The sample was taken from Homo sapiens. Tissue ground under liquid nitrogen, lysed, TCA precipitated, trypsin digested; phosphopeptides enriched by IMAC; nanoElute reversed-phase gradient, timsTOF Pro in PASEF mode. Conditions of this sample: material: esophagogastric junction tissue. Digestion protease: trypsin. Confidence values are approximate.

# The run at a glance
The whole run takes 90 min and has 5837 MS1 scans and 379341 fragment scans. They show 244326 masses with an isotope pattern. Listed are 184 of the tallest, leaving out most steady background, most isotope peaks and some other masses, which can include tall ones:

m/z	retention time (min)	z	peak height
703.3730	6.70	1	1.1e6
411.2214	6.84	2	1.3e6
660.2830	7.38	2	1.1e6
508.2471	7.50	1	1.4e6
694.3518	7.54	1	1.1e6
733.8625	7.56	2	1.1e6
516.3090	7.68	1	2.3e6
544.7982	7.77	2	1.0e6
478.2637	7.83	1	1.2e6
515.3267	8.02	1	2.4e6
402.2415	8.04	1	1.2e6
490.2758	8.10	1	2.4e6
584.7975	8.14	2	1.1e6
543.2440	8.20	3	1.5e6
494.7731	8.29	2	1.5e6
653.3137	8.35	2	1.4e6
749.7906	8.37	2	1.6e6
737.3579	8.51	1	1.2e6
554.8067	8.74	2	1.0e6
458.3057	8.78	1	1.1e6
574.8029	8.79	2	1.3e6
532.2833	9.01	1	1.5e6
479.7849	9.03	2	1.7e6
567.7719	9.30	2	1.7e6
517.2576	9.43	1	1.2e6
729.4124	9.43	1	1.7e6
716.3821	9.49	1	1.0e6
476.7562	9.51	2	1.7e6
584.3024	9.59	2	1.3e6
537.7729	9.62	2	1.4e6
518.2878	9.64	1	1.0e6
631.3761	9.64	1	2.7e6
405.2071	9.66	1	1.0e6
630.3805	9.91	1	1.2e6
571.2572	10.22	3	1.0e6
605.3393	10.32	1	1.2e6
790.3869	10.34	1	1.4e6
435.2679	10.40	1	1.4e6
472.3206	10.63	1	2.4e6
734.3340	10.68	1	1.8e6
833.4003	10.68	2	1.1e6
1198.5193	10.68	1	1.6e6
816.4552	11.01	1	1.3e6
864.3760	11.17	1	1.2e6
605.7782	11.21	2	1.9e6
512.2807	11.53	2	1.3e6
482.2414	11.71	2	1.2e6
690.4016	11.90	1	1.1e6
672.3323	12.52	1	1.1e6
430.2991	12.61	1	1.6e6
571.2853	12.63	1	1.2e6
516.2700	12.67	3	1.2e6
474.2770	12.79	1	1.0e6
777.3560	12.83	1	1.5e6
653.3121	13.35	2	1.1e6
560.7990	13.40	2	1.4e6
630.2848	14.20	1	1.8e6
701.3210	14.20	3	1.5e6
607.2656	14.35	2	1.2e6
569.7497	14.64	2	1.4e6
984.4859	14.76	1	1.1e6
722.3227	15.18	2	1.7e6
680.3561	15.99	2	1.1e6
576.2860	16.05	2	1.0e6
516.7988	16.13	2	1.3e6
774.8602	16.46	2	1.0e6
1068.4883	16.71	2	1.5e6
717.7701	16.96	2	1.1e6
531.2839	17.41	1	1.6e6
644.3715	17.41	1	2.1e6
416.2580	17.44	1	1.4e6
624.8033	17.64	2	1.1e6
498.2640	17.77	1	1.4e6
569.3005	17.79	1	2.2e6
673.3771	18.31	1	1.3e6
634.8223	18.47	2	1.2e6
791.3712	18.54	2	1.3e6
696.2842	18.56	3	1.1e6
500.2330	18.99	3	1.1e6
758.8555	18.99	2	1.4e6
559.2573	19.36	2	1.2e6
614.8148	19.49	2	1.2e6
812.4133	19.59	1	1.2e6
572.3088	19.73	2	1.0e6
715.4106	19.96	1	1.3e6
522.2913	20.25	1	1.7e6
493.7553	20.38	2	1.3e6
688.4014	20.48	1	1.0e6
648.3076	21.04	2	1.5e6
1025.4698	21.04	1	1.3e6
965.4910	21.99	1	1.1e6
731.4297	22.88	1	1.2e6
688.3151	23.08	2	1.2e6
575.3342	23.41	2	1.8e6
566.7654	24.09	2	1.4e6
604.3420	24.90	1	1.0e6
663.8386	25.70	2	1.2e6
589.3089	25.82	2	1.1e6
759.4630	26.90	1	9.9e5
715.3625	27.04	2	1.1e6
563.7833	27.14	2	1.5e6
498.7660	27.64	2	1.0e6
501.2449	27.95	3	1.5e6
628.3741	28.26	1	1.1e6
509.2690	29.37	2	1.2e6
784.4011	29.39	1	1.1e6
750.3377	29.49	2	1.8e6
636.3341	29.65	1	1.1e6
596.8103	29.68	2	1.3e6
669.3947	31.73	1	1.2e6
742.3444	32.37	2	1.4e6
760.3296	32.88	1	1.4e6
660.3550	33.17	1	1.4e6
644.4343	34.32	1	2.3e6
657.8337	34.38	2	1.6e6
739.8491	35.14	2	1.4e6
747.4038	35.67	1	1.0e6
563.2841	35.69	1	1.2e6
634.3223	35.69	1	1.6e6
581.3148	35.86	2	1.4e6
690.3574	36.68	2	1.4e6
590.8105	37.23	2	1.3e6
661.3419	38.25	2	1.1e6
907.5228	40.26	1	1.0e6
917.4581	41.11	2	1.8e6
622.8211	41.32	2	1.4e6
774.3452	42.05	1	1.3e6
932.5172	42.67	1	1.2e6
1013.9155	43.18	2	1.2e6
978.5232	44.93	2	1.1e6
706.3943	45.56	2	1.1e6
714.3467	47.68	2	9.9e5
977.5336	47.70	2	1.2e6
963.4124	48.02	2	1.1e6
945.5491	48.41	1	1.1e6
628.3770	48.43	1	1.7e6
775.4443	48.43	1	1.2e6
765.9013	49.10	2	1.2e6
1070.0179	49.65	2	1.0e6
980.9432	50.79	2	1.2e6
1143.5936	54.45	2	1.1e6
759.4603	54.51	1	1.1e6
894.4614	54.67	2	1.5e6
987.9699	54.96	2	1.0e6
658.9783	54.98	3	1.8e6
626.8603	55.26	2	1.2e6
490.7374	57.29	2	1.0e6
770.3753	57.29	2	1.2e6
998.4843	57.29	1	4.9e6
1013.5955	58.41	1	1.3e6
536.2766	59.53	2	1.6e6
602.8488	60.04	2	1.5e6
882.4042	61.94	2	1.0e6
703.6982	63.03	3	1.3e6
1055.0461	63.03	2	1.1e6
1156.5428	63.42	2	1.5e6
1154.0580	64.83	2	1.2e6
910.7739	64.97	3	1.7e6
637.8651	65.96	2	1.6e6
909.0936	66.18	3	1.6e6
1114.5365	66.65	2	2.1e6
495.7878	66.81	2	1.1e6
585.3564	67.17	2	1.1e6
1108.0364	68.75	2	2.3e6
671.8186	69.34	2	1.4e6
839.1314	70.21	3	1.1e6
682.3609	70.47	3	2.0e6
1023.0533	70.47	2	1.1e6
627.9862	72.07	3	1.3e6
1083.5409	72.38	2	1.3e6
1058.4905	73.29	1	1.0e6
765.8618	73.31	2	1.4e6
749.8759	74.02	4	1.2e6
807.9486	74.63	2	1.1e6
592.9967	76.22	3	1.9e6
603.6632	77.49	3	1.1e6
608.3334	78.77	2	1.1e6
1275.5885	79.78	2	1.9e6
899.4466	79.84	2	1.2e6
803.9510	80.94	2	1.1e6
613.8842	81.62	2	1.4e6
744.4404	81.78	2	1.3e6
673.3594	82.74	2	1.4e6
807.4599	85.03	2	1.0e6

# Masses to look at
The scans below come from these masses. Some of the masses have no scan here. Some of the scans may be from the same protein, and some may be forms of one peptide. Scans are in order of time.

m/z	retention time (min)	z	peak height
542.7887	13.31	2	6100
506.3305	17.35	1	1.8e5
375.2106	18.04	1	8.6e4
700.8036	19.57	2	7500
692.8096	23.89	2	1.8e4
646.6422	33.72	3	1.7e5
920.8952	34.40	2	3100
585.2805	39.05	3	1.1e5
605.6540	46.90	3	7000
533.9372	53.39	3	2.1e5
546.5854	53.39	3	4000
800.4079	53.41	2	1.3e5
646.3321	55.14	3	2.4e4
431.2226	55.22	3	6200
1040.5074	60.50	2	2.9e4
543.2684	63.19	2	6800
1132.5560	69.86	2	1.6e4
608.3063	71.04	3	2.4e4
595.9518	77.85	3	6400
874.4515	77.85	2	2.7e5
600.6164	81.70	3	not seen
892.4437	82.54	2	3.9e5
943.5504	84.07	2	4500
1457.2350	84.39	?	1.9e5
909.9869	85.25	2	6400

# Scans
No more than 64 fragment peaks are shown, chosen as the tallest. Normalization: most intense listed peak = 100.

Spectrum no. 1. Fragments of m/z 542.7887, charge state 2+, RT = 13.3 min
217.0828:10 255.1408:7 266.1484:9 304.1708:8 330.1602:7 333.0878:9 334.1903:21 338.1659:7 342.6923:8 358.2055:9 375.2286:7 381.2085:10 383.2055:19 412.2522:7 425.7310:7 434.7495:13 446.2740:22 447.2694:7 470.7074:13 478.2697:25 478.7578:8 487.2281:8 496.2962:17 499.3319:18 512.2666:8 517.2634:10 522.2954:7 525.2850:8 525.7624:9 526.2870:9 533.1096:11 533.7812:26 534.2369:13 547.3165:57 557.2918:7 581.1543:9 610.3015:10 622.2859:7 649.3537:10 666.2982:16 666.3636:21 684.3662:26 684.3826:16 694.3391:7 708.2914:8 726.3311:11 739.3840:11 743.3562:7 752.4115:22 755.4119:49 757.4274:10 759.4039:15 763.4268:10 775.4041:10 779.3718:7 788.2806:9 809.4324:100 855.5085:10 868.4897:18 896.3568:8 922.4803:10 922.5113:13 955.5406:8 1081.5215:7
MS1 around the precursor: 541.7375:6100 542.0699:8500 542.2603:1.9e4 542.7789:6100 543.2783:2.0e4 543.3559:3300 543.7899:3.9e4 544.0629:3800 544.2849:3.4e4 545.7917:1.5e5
Suggested sequence: ESLAHTASLR
Confidence: 99%
Also possible: none
From: TBC1 domain family member 2A (TBC1D2, Q9BYX2)
Marked peaks: 217.0828 [b(2)], 330.1602 [b(3)], 342.6923 [y(6)²⁺], 358.2055 [y(3)-NH3], 375.2286 [y(3)], 434.7495 [y(8)²⁺], 446.2740 [y(4)], 478.2697 [y(9)²⁺], 533.7812 [p-H2O²⁺], 547.3165 [y(5)], 666.3636 [y(6)-H2O], 684.3826 [y(6)], 755.4119 [y(7)], 779.3718 [b(8)-H2O], 868.4897 [y(8)], 955.5406 [y(9)]

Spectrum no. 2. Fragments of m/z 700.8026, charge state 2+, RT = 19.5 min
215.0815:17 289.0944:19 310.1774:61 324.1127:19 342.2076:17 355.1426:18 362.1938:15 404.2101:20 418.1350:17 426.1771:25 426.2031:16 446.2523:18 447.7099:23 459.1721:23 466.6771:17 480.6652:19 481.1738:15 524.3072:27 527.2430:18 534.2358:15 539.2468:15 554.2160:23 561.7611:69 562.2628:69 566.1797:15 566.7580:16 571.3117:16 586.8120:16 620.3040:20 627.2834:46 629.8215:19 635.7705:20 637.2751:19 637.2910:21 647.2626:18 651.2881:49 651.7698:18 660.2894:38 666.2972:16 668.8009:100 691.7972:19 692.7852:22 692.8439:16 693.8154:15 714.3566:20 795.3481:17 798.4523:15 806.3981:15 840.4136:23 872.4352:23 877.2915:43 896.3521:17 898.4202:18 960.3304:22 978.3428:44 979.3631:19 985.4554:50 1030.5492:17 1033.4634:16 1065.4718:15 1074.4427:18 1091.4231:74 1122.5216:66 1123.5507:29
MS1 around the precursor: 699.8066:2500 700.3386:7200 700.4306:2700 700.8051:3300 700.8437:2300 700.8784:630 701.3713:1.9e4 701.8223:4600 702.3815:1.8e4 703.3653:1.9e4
Suggested sequence: M[Oxidation]MHSNMETLYK
Confidence: 80%
Also possible: MM[Oxidation]HSNMETLYK (confidence 15%)
These differ only in where the modification sits.
From: Protein diaphanous homolog 1 (DIAPH1, O60610)
Marked peaks, assuming the first: 215.0815 [b(2)-CH4SO], 310.1774 [y(2)], 480.6652 [b(8)-H2O²⁺], 524.3072 [y(4)], 561.7611 [y(9)²⁺], 562.2628 [y(9)²⁺ 13C], 627.2834 [y(10)²⁺], 668.8009 [p-CH4SO²⁺], 691.7972 [p-H2O²⁺], 877.2915 [b(7)], 898.4202 [y(7)], 960.3304 [b(8)-H2O], 978.3428 [b(8)], 985.4554 [y(8)], 1091.4231 [b(9)], 1122.5216 [y(9)]

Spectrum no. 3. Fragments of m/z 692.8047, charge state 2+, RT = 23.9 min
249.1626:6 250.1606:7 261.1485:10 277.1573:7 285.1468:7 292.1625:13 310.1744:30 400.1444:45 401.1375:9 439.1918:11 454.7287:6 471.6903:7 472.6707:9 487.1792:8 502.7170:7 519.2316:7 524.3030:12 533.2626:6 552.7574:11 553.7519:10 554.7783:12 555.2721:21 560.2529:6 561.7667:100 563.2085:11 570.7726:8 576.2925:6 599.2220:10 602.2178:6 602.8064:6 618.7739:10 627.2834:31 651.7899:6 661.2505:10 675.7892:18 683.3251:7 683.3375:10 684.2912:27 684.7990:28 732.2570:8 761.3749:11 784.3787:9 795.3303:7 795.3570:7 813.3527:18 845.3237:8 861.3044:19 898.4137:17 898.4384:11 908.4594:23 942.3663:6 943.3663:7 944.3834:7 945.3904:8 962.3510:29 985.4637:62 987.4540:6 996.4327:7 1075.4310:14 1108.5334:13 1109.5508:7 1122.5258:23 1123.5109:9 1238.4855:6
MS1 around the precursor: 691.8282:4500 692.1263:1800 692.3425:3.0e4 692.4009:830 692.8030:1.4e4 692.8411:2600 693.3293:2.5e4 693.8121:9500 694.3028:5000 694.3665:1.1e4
Suggested sequence: MMHSNMETLYK
Confidence: 99%
Also possible: none
From: Protein diaphanous homolog 1 (DIAPH1, O60610)
Marked peaks: 292.1625 [y(2)-H2O], 310.1744 [y(2)], 400.1444 [b(3)], 472.6707 [b(8)-H2O²⁺], 487.1792 [b(4)], 524.3030 [y(4)], 552.7574 [y(9)-H2O²⁺], 561.7667 [y(9)²⁺], 618.7739 [y(10)-NH3²⁺], 627.2834 [y(10)²⁺], 684.2912 [p-NH3²⁺], 684.7990 [p-NH3²⁺ 13C], 732.2570 [b(6)], 784.3787 [y(6)], 861.3044 [b(7)], 898.4384 [y(7)], 962.3510 [b(8)], 985.4637 [y(8)], 1075.4310 [b(9)], 1122.5258 [y(9)], 1238.4855 [b(10)]

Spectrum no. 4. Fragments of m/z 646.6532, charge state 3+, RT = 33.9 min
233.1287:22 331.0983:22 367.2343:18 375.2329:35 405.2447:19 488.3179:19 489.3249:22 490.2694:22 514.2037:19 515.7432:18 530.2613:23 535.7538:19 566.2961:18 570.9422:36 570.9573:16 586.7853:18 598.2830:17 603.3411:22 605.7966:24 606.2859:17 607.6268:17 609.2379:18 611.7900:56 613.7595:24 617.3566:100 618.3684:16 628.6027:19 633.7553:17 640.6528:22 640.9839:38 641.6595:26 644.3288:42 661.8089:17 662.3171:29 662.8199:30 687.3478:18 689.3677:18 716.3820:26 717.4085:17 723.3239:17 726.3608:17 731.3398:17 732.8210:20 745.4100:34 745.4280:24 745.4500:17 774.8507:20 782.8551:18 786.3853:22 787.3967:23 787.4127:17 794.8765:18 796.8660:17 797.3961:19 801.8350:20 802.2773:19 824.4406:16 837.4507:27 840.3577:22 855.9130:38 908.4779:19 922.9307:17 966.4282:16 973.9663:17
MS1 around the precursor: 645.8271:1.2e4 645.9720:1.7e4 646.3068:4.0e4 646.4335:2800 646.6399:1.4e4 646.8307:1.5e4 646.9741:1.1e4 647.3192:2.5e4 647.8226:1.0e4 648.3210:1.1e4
Suggested sequence: VQHLHTPGC[Carbamidomethyl]YQELLSR
Confidence: 99%
Also possible: none
From: TBC1 domain family member 2A (TBC1D2, Q9BYX2)
Marked peaks: 375.2329 [y(3)], 488.3179 [y(4)], 515.7432 [b(9)²⁺], 611.7900 [y(10)²⁺], 617.3566 [y(5)], 640.6528 [p-H2O³⁺], 640.9839 [p-NH3³⁺], 662.3171 [y(11)²⁺], 662.8199 [y(11)²⁺ 13C], 716.3820 [b(6)], 745.4280 [y(6)], 787.3967 [y(13)²⁺], 855.9130 [y(14)²⁺], 908.4779 [y(7)]

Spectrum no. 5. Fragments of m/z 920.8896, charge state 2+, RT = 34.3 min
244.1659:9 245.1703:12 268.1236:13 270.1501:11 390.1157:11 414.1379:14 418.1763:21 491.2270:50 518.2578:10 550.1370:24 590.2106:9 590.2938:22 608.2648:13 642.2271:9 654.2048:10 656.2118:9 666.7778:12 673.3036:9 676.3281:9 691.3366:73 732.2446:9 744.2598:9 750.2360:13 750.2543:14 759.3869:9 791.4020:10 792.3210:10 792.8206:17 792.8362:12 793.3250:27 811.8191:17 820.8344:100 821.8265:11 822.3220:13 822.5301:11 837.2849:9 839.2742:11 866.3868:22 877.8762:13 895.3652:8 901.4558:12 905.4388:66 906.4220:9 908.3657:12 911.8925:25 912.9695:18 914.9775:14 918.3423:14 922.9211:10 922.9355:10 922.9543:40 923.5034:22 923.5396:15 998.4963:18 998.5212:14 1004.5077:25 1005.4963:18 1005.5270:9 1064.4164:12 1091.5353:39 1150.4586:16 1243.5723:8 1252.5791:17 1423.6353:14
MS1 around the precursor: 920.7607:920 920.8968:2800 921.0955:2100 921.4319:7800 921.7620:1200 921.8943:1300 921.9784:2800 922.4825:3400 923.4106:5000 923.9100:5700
Suggested sequence: SIGC[Carbamidomethyl]GDC[Carbamidomethyl]SVDVTVC[Carbamidomethyl]SPK
Confidence: 99%
Also possible: none
From: KN motif and ankyrin repeat domain-containing protein 1 (KANK1, Q14678)
Marked peaks: 244.1659 [y(2)], 418.1763 [b(4)], 491.2270 [y(4)], 590.2938 [y(5)], 691.3366 [y(6)], 732.2446 [b(7)-H2O], 750.2543 [b(7)], 792.3210 [y(14)²⁺], 792.8206 [y(14)²⁺ 13C], 793.3250 [y(14)²⁺ 13C2], 811.8191 [y(15)-H2O²⁺], 820.8344 [y(15)²⁺], 837.2849 [b(8)], 905.4388 [y(8)], 911.8925 [p-H2O²⁺], 918.3423 [b(9)-H2O], 1004.5077 [y(9)], 1091.5353 [y(10)], 1150.4586 [b(11)], 1423.6353 [y(13)]

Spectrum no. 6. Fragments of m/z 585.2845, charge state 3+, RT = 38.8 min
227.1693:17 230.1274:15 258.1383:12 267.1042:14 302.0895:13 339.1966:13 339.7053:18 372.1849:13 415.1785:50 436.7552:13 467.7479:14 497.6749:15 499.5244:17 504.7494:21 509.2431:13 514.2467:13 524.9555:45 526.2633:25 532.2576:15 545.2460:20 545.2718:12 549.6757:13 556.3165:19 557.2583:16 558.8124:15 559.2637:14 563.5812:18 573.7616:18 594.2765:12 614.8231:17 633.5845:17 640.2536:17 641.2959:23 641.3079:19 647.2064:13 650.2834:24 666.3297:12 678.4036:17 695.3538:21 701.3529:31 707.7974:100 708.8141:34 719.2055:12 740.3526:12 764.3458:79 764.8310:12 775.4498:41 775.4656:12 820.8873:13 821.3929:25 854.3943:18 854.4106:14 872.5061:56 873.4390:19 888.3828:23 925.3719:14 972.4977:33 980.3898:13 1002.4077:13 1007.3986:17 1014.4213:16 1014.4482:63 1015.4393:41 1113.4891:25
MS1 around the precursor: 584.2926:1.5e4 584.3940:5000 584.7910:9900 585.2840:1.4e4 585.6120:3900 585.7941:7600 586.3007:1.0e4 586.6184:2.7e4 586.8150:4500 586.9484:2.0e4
Suggested sequence: LLLDADVC[Carbamidomethyl]NVDHQNK
Confidence: 99%
Also possible: none
From: KN motif and ankyrin repeat domain-containing protein 1 (KANK1, Q14678)
Marked peaks: 372.1849 [y(3)-NH3], 415.1785 [internal LDAD], 509.2431 [y(4)-NH3], 526.2633 [y(4)], 557.2583 [y(9)²⁺], 641.2959 [y(5)], 650.2834 [y(11)²⁺], 707.7974 [y(12)²⁺], 764.3458 [y(13)²⁺], 820.8873 [y(14)²⁺], 821.3929 [y(14)²⁺ 13C], 854.4106 [y(7)], 1014.4482 [y(8)], 1113.4891 [y(9)]

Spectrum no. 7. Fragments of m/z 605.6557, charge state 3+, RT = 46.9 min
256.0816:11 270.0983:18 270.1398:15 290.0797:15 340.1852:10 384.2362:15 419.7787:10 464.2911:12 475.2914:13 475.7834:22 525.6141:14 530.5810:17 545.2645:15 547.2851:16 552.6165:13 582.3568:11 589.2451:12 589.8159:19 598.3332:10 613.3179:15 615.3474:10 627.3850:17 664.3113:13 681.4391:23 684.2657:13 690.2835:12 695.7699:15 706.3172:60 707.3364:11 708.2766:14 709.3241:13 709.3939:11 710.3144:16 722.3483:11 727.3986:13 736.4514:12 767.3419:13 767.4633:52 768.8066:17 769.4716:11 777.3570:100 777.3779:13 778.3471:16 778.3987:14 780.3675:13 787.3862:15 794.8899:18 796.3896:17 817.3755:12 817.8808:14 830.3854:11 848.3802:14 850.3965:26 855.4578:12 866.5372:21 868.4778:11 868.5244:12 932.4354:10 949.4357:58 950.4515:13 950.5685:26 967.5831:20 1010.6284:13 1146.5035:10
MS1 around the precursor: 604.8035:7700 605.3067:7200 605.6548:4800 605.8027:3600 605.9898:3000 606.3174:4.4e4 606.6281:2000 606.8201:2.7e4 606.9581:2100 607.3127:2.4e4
Suggested sequence: IKPEIVSVTAAC[Carbamidomethyl]EELR
Confidence: 90%
Also possible: none
From: Protein diaphanous homolog 1 (DIAPH1, O60610)
Marked peaks: 340.1852 [internal PEI], 384.2362 [b(7)²⁺], 475.2914 [b(9)-H2O²⁺], 475.7834 [b(9)-NH3²⁺], 706.3172 [y(5)], 767.4633 [b(7)], 777.3570 [y(6)], 778.3987 [y(14)-H2O²⁺], 787.3862 [y(14)²⁺], 830.3854 [y(7)-H2O], 848.3802 [y(7)], 866.5372 [b(8)], 949.4357 [y(8)], 950.5685 [b(9)-NH3], 967.5831 [b(9)]

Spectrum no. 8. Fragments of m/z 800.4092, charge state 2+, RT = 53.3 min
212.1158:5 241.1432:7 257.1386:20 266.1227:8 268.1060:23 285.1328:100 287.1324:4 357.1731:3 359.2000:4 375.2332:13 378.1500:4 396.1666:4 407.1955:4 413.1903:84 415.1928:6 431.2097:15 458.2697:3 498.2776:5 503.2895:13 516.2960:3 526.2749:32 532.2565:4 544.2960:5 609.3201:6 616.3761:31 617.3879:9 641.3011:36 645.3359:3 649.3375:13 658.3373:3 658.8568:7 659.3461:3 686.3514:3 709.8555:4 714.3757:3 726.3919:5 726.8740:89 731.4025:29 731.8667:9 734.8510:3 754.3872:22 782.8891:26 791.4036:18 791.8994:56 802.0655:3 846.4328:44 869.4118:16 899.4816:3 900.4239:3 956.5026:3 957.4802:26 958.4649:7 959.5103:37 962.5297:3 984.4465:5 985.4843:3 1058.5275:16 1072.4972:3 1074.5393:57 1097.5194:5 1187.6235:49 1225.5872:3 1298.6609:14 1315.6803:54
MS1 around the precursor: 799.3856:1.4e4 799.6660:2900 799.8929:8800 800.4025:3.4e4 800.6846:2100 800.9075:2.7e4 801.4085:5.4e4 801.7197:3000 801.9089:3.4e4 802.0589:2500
Suggested sequence: FHQLDIDDLQSIR
Confidence: 99%
Also possible: none
From: Carbonyl reductase [NADPH] 1 (CBR1, P16152) (or a close relative)
Marked peaks: 257.1386 [a(2)], 266.1227 [internal HQ], 285.1328 [b(2)], 357.1731 [internal QLD], 375.2332 [y(3)], 396.1666 [b(3)-NH3], 413.1903 [b(3)], 498.2776 [a(4)], 503.2895 [y(4)], 526.2749 [b(4)], 616.3761 [y(5)], 641.3011 [b(5)], 649.3375 [y(11)-H2O²⁺], 658.3373 [y(11)²⁺], 714.3757 [y(6)-NH3], 726.3919 [a(6)], 726.8740 [y(12)²⁺], 731.4025 [y(6)], 754.3872 [b(6)], 791.4036 [p-H2O²⁺], 791.8994 [p-NH3²⁺], 846.4328 [y(7)], 869.4118 [b(7)], 959.5103 [y(8)], 984.4465 [b(8)], 1074.5393 [y(9)], 1097.5194 [b(9)], 1187.6235 [y(10)], 1225.5872 [b(10)], 1298.6609 [y(11)-NH3], 1315.6803 [y(11)]

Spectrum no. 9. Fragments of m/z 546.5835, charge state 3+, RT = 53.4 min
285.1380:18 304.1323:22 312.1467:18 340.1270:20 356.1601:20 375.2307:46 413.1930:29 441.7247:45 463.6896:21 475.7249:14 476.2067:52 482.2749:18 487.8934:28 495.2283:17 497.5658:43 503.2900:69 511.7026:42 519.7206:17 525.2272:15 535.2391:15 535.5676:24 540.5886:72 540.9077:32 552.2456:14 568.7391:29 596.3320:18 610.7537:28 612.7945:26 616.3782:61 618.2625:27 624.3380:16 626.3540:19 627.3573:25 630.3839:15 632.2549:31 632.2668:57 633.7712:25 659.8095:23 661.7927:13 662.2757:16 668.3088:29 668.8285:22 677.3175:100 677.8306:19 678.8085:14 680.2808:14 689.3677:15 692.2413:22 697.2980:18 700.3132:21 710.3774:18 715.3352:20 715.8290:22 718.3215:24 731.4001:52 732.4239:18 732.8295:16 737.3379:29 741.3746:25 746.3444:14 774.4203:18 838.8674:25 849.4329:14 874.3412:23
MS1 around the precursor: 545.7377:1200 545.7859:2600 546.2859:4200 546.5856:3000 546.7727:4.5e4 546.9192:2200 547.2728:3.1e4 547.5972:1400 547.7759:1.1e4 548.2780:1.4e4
Against scan 8, the neutral mass is about 37.92 Da heavier. The peaks in common include that scan's b(2), b(3), y(3), y(4), y(5) and y(6).
Suggested sequence: FHQLDIDDLQSIR, carrying a calcium ion in place of two protons (+37.947 Da) at an undetermined site
Confidence: 90%
Also possible: none
From: Carbonyl reductase [NADPH] 1 (CBR1, P16152) (or a close relative)
Marked peaks: 285.1380 [b(2)], 340.1270 [b(5)²⁺], 375.2307 [y(3)], 413.1930 [b(3)], 497.5658 [y(12)³⁺], 503.2900 [y(4)], 511.7026 [b(8)²⁺], 540.5886 [p-H2O³⁺], 540.9077 [p-NH3³⁺], 616.3782 [y(5)], 632.2668 [b(10)²⁺], 668.3088 [y(11)-H2O²⁺], 677.3175 [y(11)²⁺], 731.4001 [y(6)], 737.3379 [y(12)-NH3²⁺]

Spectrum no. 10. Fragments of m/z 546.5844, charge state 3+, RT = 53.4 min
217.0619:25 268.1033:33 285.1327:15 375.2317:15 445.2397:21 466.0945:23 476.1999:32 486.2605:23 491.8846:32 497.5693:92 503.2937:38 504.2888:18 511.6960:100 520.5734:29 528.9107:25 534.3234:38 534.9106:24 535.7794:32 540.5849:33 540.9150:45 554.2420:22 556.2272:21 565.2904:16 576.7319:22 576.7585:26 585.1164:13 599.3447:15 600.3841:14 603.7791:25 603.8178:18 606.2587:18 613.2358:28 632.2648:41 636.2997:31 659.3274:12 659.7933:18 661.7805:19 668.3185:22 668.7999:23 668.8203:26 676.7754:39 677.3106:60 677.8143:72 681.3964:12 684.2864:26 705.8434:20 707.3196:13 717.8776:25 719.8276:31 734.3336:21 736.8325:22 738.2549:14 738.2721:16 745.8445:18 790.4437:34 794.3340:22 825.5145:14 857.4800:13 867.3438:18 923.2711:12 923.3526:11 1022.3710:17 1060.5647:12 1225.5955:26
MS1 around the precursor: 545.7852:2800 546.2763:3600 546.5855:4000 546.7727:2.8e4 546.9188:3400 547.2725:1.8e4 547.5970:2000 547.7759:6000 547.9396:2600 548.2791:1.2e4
The same precursor as scan 9 and at about the same time. A modification may sit on another residue here, which would move the fragments between the two sites. Recurring here: scan 9's b(2), b(8)²⁺, b(10)²⁺, y(3), y(4) and y(11)²⁺.
Suggested sequence: FHQLDIDDLQSIR + a calcium ion in place of two protons (+37.947 Da) (site open)
Confidence: 90%
Also possible: none
From: Carbonyl reductase [NADPH] 1 (CBR1, P16152) (or a close relative)
Marked peaks: 285.1327 [b(2)], 375.2317 [y(3)], 486.2605 [y(4)-NH3], 503.2937 [y(4)], 511.6960 [b(8)²⁺], 540.5849 [p-H2O³⁺], 540.9150 [p-NH3³⁺], 599.3447 [y(5)-NH3], 632.2648 [b(10)²⁺], 668.3185 [y(11)-H2O²⁺], 668.7999 [y(11)-NH3²⁺], 668.8203 [y(11)-H2O²⁺ 13C], 677.3106 [y(11)²⁺], 677.8143 [y(11)²⁺ 13C], 736.8325 [y(12)-H2O²⁺], 745.8445 [y(12)²⁺], 867.3438 [y(7)-NH3], 1022.3710 [b(8)]

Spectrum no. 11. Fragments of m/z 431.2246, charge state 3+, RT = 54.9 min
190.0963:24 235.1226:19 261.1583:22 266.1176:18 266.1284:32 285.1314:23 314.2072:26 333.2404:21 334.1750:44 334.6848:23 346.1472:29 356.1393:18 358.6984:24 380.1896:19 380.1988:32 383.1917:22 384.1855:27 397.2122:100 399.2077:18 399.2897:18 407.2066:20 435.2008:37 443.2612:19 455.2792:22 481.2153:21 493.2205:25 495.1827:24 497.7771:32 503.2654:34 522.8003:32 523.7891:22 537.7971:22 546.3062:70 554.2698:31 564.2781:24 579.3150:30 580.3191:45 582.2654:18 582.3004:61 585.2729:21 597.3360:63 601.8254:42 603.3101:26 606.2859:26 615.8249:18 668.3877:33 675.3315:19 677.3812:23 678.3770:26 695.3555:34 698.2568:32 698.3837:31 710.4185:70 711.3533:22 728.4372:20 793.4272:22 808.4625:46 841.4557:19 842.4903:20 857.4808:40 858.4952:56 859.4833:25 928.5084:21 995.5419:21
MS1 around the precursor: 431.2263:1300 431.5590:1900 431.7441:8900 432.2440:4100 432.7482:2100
Suggested sequence: AEPHFLSILQH
Confidence: 99%
Also possible: none
From: Protein diaphanous homolog 1 (DIAPH1, O60610)
Marked peaks: 314.2072 [internal LSI], 380.1896 [y(3)-NH3], 397.2122 [y(3)], 407.2066 [a(4)], 435.2008 [b(4)], 497.7771 [y(8)²⁺], 537.7971 [y(9)-NH3²⁺], 546.3062 [y(9)²⁺], 554.2698 [a(5)], 579.3150 [y(5)-H2O], 580.3191 [y(5)-NH3], 582.2654 [b(5)], 582.3004 [internal PHFLS], 597.3360 [y(5)], 601.8254 [y(10)-H2O²⁺], 695.3555 [b(6)], 710.4185 [y(6)], 857.4808 [y(7)]

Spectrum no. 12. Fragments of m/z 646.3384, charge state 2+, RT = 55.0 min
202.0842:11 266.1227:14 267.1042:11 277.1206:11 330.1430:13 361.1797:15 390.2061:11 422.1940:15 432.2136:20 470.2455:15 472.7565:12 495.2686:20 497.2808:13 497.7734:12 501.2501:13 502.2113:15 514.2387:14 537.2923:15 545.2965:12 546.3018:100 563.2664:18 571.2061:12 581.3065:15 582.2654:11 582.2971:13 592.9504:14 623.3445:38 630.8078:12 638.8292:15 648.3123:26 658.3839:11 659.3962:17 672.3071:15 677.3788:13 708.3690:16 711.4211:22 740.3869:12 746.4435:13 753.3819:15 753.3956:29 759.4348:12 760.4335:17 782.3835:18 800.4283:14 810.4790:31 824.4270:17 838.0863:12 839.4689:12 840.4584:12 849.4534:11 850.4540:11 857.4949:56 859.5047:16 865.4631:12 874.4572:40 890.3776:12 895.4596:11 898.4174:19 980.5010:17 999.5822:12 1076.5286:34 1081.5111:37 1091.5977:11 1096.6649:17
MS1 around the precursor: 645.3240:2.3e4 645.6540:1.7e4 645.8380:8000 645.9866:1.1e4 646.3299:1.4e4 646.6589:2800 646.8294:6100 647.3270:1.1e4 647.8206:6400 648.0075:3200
Same neutral mass as scan 11, in a different charge state and at about the same time. The peaks in common include scan 11's b(5), y(7), y(8)²⁺ and y(9)²⁺.
Suggested sequence: AEPHFLSILQH
Confidence: 99%
Also possible: none
From: Protein diaphanous homolog 1 (DIAPH1, O60610)
Marked peaks: 266.1227 [y(2)-H2O], 267.1042 [y(2)-NH3], 495.2686 [internal PHFL], 497.7734 [y(8)²⁺], 537.2923 [y(9)-H2O²⁺], 546.3018 [y(9)²⁺], 582.2654 [b(5)], 782.3835 [b(7)], 839.4689 [y(7)-H2O], 840.4584 [y(7)-NH3], 857.4949 [y(7)], 895.4596 [b(8)], 1091.5977 [y(9)]

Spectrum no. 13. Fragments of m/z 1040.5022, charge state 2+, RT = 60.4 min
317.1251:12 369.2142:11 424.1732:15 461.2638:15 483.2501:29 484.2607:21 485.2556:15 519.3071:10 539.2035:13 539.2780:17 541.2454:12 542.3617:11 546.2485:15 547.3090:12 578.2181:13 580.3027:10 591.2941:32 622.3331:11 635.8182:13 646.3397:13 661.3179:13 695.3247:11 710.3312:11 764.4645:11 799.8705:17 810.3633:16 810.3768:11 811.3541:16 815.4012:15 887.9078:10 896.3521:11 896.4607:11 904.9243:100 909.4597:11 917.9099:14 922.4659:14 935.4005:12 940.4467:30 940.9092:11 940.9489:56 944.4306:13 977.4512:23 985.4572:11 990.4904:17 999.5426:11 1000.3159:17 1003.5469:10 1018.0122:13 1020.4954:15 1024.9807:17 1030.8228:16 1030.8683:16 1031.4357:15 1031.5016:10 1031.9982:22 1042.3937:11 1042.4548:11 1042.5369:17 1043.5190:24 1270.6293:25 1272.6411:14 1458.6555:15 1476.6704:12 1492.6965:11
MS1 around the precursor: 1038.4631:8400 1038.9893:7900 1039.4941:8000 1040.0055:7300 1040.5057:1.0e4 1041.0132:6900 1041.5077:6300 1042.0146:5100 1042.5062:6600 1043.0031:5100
Suggested sequence: LSAPNPDDPLANDVAEQWK
Confidence: 99%
Also possible: none
From: Ubiquitin-conjugating enzyme E2 N (UBE2N, P61088)
Marked peaks: 369.2142 [b(4)], 483.2501 [b(5)], 539.2035 [internal PNPDD], 580.3027 [b(6)], 635.8182 [y(11)²⁺], 661.3179 [y(5)], 695.3247 [b(7)], 810.3633 [b(8)], 904.9243 [y(16)²⁺], 940.4467 [y(17)²⁺], 940.9489 [y(17)²⁺ 13C], 1020.4954 [b(10)], 1031.5016 [p-H2O²⁺], 1031.9982 [p-NH3²⁺], 1270.6293 [y(11)]

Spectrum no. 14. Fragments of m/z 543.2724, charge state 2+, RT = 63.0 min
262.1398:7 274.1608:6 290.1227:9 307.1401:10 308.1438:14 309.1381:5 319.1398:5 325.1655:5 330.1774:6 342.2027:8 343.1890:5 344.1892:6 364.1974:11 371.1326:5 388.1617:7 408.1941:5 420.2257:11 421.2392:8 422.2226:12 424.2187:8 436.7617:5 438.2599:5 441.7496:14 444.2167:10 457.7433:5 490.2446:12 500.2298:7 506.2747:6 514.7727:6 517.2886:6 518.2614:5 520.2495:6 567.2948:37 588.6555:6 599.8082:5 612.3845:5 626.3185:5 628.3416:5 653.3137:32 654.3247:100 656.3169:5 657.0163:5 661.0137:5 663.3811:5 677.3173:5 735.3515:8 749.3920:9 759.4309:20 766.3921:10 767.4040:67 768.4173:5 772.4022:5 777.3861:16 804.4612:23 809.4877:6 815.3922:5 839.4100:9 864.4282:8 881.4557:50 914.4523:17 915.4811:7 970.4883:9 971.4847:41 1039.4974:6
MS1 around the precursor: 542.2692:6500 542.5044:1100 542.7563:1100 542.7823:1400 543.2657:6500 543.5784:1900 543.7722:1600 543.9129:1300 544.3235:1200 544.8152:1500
Suggested sequence: GFNISFLC[Carbamidomethyl]K
Confidence: 99%
Also possible: none
From: Protein diaphanous homolog 1 (DIAPH1, O60610)
Marked peaks: 290.1227 [y(2)-NH3], 307.1401 [y(2)], 319.1398 [b(3)], 420.2257 [y(3)], 514.7727 [y(8)²⁺], 567.2948 [y(4)], 654.3247 [y(5)], 749.3920 [y(6)-H2O], 767.4040 [y(6)], 864.4282 [y(7)-NH3], 881.4557 [y(7)]

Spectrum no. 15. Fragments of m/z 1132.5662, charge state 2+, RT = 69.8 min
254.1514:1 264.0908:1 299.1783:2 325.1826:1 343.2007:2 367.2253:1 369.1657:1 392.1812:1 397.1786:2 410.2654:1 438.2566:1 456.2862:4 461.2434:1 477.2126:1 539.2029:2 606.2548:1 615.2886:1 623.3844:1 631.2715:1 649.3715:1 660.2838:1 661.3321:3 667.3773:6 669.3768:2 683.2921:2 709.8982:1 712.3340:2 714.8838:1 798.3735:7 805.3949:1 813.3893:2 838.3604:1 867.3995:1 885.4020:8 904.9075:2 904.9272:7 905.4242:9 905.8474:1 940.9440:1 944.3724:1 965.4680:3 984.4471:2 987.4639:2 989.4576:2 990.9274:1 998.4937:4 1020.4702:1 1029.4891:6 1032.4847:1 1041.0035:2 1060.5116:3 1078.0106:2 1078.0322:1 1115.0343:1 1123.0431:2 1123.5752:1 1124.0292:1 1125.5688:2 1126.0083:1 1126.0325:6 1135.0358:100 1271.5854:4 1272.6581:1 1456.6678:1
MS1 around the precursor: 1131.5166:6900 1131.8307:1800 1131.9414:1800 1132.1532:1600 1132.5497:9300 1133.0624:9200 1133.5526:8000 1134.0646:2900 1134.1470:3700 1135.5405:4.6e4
Relative to scan 13, the neutral mass is about 184.13 Da heavier. The peaks in common include that scan's y(5) and y(16)²⁺. Shifted by that mass: that scan's b(5) to 667.3773 (b(7) here).
Suggested sequence: ALLSAPNPDDPLANDVAEQWK
Confidence: 65%
Also possible: none
From: Ubiquitin-conjugating enzyme E2 N (UBE2N, P61088), if the peptide is right
Marked peaks: 456.2862 [b(5)], 461.2434 [y(3)], 649.3715 [b(7)-H2O], 661.3321 [y(5)], 667.3773 [b(7)], 904.9272 [y(16)²⁺], 905.4242 [y(16)²⁺ 13C], 989.4576 [y(8)], 1060.5116 [y(9)], 1123.5752 [p-H2O²⁺], 1124.0292 [p-NH3²⁺]

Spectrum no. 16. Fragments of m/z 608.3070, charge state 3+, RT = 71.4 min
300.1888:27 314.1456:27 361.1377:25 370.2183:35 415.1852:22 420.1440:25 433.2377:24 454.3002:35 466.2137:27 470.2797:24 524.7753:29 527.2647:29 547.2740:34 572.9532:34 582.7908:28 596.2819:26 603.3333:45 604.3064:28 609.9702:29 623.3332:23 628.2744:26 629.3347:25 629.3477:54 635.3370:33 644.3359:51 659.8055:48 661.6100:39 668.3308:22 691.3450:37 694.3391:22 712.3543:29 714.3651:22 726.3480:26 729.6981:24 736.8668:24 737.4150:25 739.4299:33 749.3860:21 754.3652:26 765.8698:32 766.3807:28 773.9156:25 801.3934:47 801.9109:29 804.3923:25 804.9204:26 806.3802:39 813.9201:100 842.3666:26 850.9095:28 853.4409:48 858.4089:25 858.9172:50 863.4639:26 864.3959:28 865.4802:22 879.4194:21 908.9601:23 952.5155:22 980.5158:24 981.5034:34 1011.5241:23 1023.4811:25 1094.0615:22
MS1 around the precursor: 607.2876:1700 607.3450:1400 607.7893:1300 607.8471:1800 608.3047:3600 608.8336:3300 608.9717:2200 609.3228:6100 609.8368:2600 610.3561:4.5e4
Suggested sequence: no confident match

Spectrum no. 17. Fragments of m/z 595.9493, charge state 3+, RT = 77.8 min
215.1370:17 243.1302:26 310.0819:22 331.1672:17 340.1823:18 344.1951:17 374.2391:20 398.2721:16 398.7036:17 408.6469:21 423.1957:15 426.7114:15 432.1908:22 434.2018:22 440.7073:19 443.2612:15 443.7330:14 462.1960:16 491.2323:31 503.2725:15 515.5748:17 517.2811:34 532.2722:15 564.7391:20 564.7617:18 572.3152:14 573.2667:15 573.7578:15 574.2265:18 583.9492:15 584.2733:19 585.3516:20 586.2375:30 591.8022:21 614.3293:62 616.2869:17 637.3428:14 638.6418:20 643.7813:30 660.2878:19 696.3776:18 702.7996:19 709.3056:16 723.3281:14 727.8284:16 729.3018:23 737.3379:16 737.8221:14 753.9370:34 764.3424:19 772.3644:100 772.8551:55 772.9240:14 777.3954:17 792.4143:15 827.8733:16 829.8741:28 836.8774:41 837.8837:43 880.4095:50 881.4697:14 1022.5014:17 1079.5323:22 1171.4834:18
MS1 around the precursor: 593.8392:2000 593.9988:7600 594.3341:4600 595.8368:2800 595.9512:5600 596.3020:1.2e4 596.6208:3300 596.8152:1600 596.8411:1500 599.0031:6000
Suggested sequence: LELFLPEEYPMAAPK plus a calcium ion in place of two protons (+37.947 Da), site not determined
Confidence: 40%
Also possible: none
From: Ubiquitin-conjugating enzyme E2 N (UBE2N, P61088), if the peptide is right
Marked peaks: 215.1370 [a(2)], 243.1302 [b(2)], 517.2811 [y(5)], 614.3293 [y(6)], 772.3644 [y(13)²⁺], 777.3954 [y(7)], 827.8733 [y(14)-H2O²⁺], 836.8774 [y(14)²⁺], 880.4095 [b(7)]

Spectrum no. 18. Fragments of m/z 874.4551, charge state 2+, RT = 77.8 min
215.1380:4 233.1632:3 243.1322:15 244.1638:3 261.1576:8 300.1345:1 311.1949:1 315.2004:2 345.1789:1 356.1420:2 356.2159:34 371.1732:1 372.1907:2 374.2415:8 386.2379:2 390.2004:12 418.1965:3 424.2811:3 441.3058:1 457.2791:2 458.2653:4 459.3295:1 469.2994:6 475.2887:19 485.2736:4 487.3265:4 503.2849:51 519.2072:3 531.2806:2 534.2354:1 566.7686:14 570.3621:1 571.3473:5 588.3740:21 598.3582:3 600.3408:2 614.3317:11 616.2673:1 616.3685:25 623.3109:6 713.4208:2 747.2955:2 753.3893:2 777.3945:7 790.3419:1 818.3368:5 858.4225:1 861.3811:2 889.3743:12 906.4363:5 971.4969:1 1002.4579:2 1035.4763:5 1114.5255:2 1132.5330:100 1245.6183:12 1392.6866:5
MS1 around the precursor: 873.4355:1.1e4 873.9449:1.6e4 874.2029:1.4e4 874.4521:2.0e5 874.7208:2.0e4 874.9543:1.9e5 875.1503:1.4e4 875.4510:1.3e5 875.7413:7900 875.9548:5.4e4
Suggested sequence: LELFLPEEYPMAAPK
Confidence: 99%
Also possible: none
From: Ubiquitin-conjugating enzyme E2 N (UBE2N, P61088)
Marked peaks: 215.1380 [a(2)], 233.1632 [internal LF-CO], 243.1322 [b(2)], 244.1638 [y(2)], 261.1576 [internal LF], 300.1345 [internal PMA], 315.2004 [y(3)], 356.1420 [internal PEE], 356.2159 [b(3)], 371.1732 [internal PMAA], 372.1907 [internal ELF-H2O], 374.2415 [internal LFL], 386.2379 [y(4)], 390.2004 [internal ELF], 475.2887 [a(4)], 485.2736 [b(4)-H2O], 503.2849 [b(4)], 519.2072 [internal PEEY], 566.7686 [y(10)²⁺], 588.3740 [a(5)], 598.3582 [b(5)-H2O], 614.3317 [y(6)], 616.3685 [b(5)], 623.3109 [y(11)²⁺], 713.4208 [b(6)], 747.2955 [internal PEEYPM], 753.3893 [y(13)²⁺], 777.3945 [y(7)], 906.4363 [y(8)], 971.4969 [b(8)], 1035.4763 [y(9)], 1114.5255 [y(10)-H2O], 1132.5330 [y(10)], 1245.6183 [y(11)], 1392.6866 [y(12)]

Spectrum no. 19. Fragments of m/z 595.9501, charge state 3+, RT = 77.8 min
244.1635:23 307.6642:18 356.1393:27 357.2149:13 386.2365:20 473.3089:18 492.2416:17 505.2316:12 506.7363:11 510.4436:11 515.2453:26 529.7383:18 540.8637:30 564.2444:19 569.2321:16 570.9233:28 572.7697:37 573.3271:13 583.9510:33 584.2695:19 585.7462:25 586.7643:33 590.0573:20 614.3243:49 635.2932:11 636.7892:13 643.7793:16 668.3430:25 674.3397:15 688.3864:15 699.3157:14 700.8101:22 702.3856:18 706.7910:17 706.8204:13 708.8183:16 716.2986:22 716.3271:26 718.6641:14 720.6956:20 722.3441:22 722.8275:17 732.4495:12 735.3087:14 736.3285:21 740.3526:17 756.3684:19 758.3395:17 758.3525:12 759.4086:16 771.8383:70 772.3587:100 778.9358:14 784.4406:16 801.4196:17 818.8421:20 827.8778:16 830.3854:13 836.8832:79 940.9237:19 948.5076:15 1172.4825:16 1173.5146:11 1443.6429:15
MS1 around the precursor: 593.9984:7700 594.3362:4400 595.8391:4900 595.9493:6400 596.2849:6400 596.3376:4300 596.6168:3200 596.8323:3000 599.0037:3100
Suggested sequence: LELFLPEEYPMAAPK and a calcium ion in place of two protons (+37.947 Da), position not fixed by the fragments
Confidence: 40%
Also possible: none
From: Ubiquitin-conjugating enzyme E2 N (UBE2N, P61088), if the peptide is right
Marked peaks: 244.1635 [y(2)], 307.6642 [y(6)²⁺], 386.2365 [y(4)], 585.7462 [y(10)²⁺], 614.3243 [y(6)], 706.8204 [y(12)-H2O²⁺], 772.3587 [y(13)²⁺], 827.8778 [y(14)-H2O²⁺], 836.8832 [y(14)²⁺]

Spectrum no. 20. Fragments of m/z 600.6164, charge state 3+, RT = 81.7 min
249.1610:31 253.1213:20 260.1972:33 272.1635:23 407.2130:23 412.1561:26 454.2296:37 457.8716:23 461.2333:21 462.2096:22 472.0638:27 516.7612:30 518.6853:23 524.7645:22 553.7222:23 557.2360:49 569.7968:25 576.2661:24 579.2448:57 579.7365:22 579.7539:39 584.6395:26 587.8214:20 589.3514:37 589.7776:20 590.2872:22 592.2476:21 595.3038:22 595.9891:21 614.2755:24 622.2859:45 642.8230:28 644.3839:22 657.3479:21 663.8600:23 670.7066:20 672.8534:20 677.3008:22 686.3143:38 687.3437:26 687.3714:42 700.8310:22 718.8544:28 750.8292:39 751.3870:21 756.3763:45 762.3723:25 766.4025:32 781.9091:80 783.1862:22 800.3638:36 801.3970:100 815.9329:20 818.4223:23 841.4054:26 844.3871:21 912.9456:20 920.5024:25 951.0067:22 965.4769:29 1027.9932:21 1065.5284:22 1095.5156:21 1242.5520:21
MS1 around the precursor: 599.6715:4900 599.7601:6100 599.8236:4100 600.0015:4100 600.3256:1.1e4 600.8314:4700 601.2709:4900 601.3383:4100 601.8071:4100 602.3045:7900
Suggested sequence: LSVEEFFM[Oxidation]DLHNFR
Confidence: 90%
Also possible: none
From: Protein diaphanous homolog 1 (DIAPH1, O60610)
Marked peaks: 677.3008 [y(10)-H2O²⁺], 686.3143 [y(10)²⁺], 687.3437 [b(6)-H2O], 750.8292 [y(11)²⁺], 800.3638 [y(12)²⁺], 801.3970 [y(6)], 1095.5156 [y(8)], 1242.5520 [y(9)]

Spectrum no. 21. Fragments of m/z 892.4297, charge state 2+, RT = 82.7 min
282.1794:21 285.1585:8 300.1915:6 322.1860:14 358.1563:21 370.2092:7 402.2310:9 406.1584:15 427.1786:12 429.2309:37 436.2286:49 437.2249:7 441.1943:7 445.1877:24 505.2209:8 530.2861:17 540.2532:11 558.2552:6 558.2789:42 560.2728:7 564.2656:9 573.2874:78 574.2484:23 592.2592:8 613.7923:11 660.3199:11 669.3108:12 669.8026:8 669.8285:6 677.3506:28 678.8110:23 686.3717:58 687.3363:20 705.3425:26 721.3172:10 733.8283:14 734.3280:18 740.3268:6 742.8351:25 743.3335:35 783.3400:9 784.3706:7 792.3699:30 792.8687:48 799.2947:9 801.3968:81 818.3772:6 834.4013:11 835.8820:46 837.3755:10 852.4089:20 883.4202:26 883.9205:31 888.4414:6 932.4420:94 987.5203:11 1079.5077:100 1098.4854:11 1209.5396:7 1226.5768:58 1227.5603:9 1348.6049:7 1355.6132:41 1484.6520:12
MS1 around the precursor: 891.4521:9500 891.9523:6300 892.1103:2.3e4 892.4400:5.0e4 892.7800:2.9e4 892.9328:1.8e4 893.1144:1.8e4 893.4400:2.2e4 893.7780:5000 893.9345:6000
Relative to scan 20, the neutral mass is about 15.98 Da lighter. Shared peaks include that scan's y(6). Moved by the same mass, divided by the ion's charge: that scan's y(9) to 1226.5768, y(11)²⁺ to 742.8351, y(12)²⁺ to 792.3699.
Suggested sequence: LSVEEFFMDLHNFR
Confidence: 99%
Also possible: none
From: Protein diaphanous homolog 1 (DIAPH1, O60610)
Marked peaks: 282.1794 [b(3)-H2O], 300.1915 [b(3)], 322.1860 [y(2)], 406.1584 [internal EEF], 429.2309 [b(4)], 436.2286 [y(3)], 445.1877 [internal SVEE], 540.2532 [y(8)²⁺], 558.2789 [b(5)], 573.2874 [y(4)], 613.7923 [y(9)²⁺], 669.3108 [y(10)-H2O²⁺], 669.8026 [y(10)-NH3²⁺], 677.3506 [a(6)], 686.3717 [y(5)], 687.3363 [b(6)-H2O], 705.3425 [b(6)], 733.8283 [y(11)-H2O²⁺], 734.3280 [y(11)-NH3²⁺], 742.8351 [y(11)²⁺], 743.3335 [y(11)²⁺ 13C], 784.3706 [y(6)-NH3], 792.3699 [y(12)²⁺], 792.8687 [y(12)²⁺ 13C], 801.3968 [y(6)], 834.4013 [b(7)-H2O], 835.8820 [y(13)²⁺], 852.4089 [b(7)], 883.4202 [p-H2O²⁺], 883.9205 [p-NH3²⁺], 932.4420 [y(7)], 1079.5077 [y(8)], 1098.4854 [b(9)], 1209.5396 [y(9)-NH3], 1226.5768 [y(9)], 1348.6049 [b(11)], 1355.6132 [y(10)], 1484.6520 [y(11)]

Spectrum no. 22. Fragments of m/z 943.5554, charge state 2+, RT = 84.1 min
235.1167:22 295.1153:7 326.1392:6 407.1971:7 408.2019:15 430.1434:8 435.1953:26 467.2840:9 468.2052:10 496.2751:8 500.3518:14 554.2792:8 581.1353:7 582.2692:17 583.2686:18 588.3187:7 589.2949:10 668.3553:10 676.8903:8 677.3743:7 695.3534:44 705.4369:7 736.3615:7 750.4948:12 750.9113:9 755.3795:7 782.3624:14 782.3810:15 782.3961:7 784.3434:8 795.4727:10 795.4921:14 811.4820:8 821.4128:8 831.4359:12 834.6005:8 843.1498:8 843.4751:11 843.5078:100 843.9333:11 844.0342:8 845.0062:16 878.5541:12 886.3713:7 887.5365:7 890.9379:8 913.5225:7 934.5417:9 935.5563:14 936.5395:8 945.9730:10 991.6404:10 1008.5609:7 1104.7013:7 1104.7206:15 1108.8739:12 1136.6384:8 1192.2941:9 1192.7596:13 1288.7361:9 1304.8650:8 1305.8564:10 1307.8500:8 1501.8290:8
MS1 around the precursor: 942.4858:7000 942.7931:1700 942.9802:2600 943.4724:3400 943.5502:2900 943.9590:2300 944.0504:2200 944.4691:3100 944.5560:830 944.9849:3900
Compared with scan 12, this peptide measures about 594.43 Da heavier. Recurring here: that scan's b(5) and b(7). Shifted by that mass, divided by the ion's charge: that scan's y(9)²⁺ to 843.5078 (y(14)²⁺ here).
Suggested sequence: AEPHFLSILQHLLLVR
Confidence: 99%
Also possible: none
From: Protein diaphanous homolog 1 (DIAPH1, O60610)
Marked peaks: 435.1953 [b(4)], 500.3518 [y(4)], 582.2692 [b(5)], 695.3534 [b(6)], 750.4948 [y(6)], 782.3810 [b(7)], 843.5078 [y(14)²⁺], 878.5541 [y(7)], 934.5417 [p-H2O²⁺], 991.6404 [y(8)], 1008.5609 [b(9)], 1104.7206 [y(9)], 1304.8650 [y(11)]

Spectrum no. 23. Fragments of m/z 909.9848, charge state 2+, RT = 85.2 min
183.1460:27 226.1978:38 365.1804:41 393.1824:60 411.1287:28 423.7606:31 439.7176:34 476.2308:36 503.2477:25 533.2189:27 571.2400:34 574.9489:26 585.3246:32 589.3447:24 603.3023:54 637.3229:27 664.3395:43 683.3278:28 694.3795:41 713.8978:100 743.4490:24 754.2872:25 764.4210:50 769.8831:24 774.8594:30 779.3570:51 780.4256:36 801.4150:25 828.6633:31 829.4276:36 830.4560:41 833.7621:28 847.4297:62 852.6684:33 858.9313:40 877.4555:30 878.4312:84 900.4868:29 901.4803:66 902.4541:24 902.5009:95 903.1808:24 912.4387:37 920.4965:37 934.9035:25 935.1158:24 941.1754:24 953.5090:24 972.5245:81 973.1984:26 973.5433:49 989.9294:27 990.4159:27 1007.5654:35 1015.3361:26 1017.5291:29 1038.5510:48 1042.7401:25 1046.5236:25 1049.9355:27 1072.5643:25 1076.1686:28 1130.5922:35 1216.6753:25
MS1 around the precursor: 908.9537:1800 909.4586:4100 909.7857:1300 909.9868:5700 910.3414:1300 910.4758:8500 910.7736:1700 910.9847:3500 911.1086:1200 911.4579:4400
Suggested sequence: AGYTPIMLAALAAVEAEK
Confidence: 90%
Also possible: none
From: KN motif and ankyrin repeat domain-containing protein 1 (KANK1, Q14678)
Marked peaks: 365.1804 [a(4)], 393.1824 [b(4)], 476.2308 [y(4)], 603.3023 [b(6)], 713.8978 [y(14)²⁺], 764.4210 [y(15)²⁺], 829.4276 [b(8)-H2O], 830.4560 [y(8)], 847.4297 [b(8)], 901.4803 [p-NH3²⁺], 972.5245 [y(10)], 1216.6753 [y(12)]

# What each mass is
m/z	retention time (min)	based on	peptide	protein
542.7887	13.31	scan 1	ESLAHTASLR	TBC1D2
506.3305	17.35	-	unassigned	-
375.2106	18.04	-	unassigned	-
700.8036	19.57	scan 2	M[Oxidation]MHSNMETLYK (site uncertain)	DIAPH1
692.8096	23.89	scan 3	MMHSNMETLYK	DIAPH1
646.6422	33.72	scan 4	VQHLHTPGC[Carbamidomethyl]YQELLSR	TBC1D2
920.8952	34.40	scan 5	SIGC[Carbamidomethyl]GDC[Carbamidomethyl]SVDVTVC[Carbamidomethyl]SPK	KANK1
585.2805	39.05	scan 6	LLLDADVC[Carbamidomethyl]NVDHQNK	KANK1
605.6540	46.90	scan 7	IKPEIVSVTAAC[Carbamidomethyl]EELR	DIAPH1
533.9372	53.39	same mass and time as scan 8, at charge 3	FHQLDIDDLQSIR	CBR1 (or a close relative)
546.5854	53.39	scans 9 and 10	FHQLDIDDLQSIR and a calcium ion in place of two protons (+37.947 Da), position not fixed by the fragments	CBR1 (or a close relative)
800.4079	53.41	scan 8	FHQLDIDDLQSIR	CBR1 (or a close relative)
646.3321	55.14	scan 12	AEPHFLSILQH	DIAPH1
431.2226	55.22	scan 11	AEPHFLSILQH	DIAPH1
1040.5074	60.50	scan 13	LSAPNPDDPLANDVAEQWK	UBE2N
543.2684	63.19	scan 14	GFNISFLC[Carbamidomethyl]K	DIAPH1
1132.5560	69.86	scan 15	ALLSAPNPDDPLANDVAEQWK (uncertain)	UBE2N, if the peptide is right
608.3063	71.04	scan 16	unassigned	-
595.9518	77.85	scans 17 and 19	LELFLPEEYPMAAPK and a calcium ion in place of two protons (+37.947 Da), position not fixed by the fragments (only a guess)	UBE2N, if the peptide is right
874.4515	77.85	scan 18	LELFLPEEYPMAAPK	UBE2N
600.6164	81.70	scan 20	LSVEEFFM[Oxidation]DLHNFR	DIAPH1
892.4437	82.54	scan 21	LSVEEFFMDLHNFR	DIAPH1
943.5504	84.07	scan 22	AEPHFLSILQHLLLVR	DIAPH1
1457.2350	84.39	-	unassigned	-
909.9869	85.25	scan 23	AGYTPIMLAALAAVEAEK	KANK1

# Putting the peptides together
- Scans 1 and 4: 2 peptides of TBC1 domain family member 2A (TBC1D2, Q9BYX2). These scans cover residues 384-393 and 643-658 of its 928 residues.
- Scans 2, 3, 7, 11, 12, 14, 20, 21 and 22: 6 peptides of Protein diaphanous homolog 1 (DIAPH1, O60610). These scans cover residues 406-421, 953-968, 998-1006, 1106-1116 and 1129-1142 of its 1272 residues.
- Scans 5, 6 and 23: 3 peptides of KN motif and ankyrin repeat domain-containing protein 1 (KANK1, Q14678). These scans cover residues 627-643 and 1180-1212 of its 1352 residues.
- Scans 13 and 18: 2 peptides of Ubiquitin-conjugating enzyme E2 N (UBE2N, P61088). These scans cover residues 54-68 and 112-130 of its 152 residues. Scans 15, 17 and 19 may belong here too.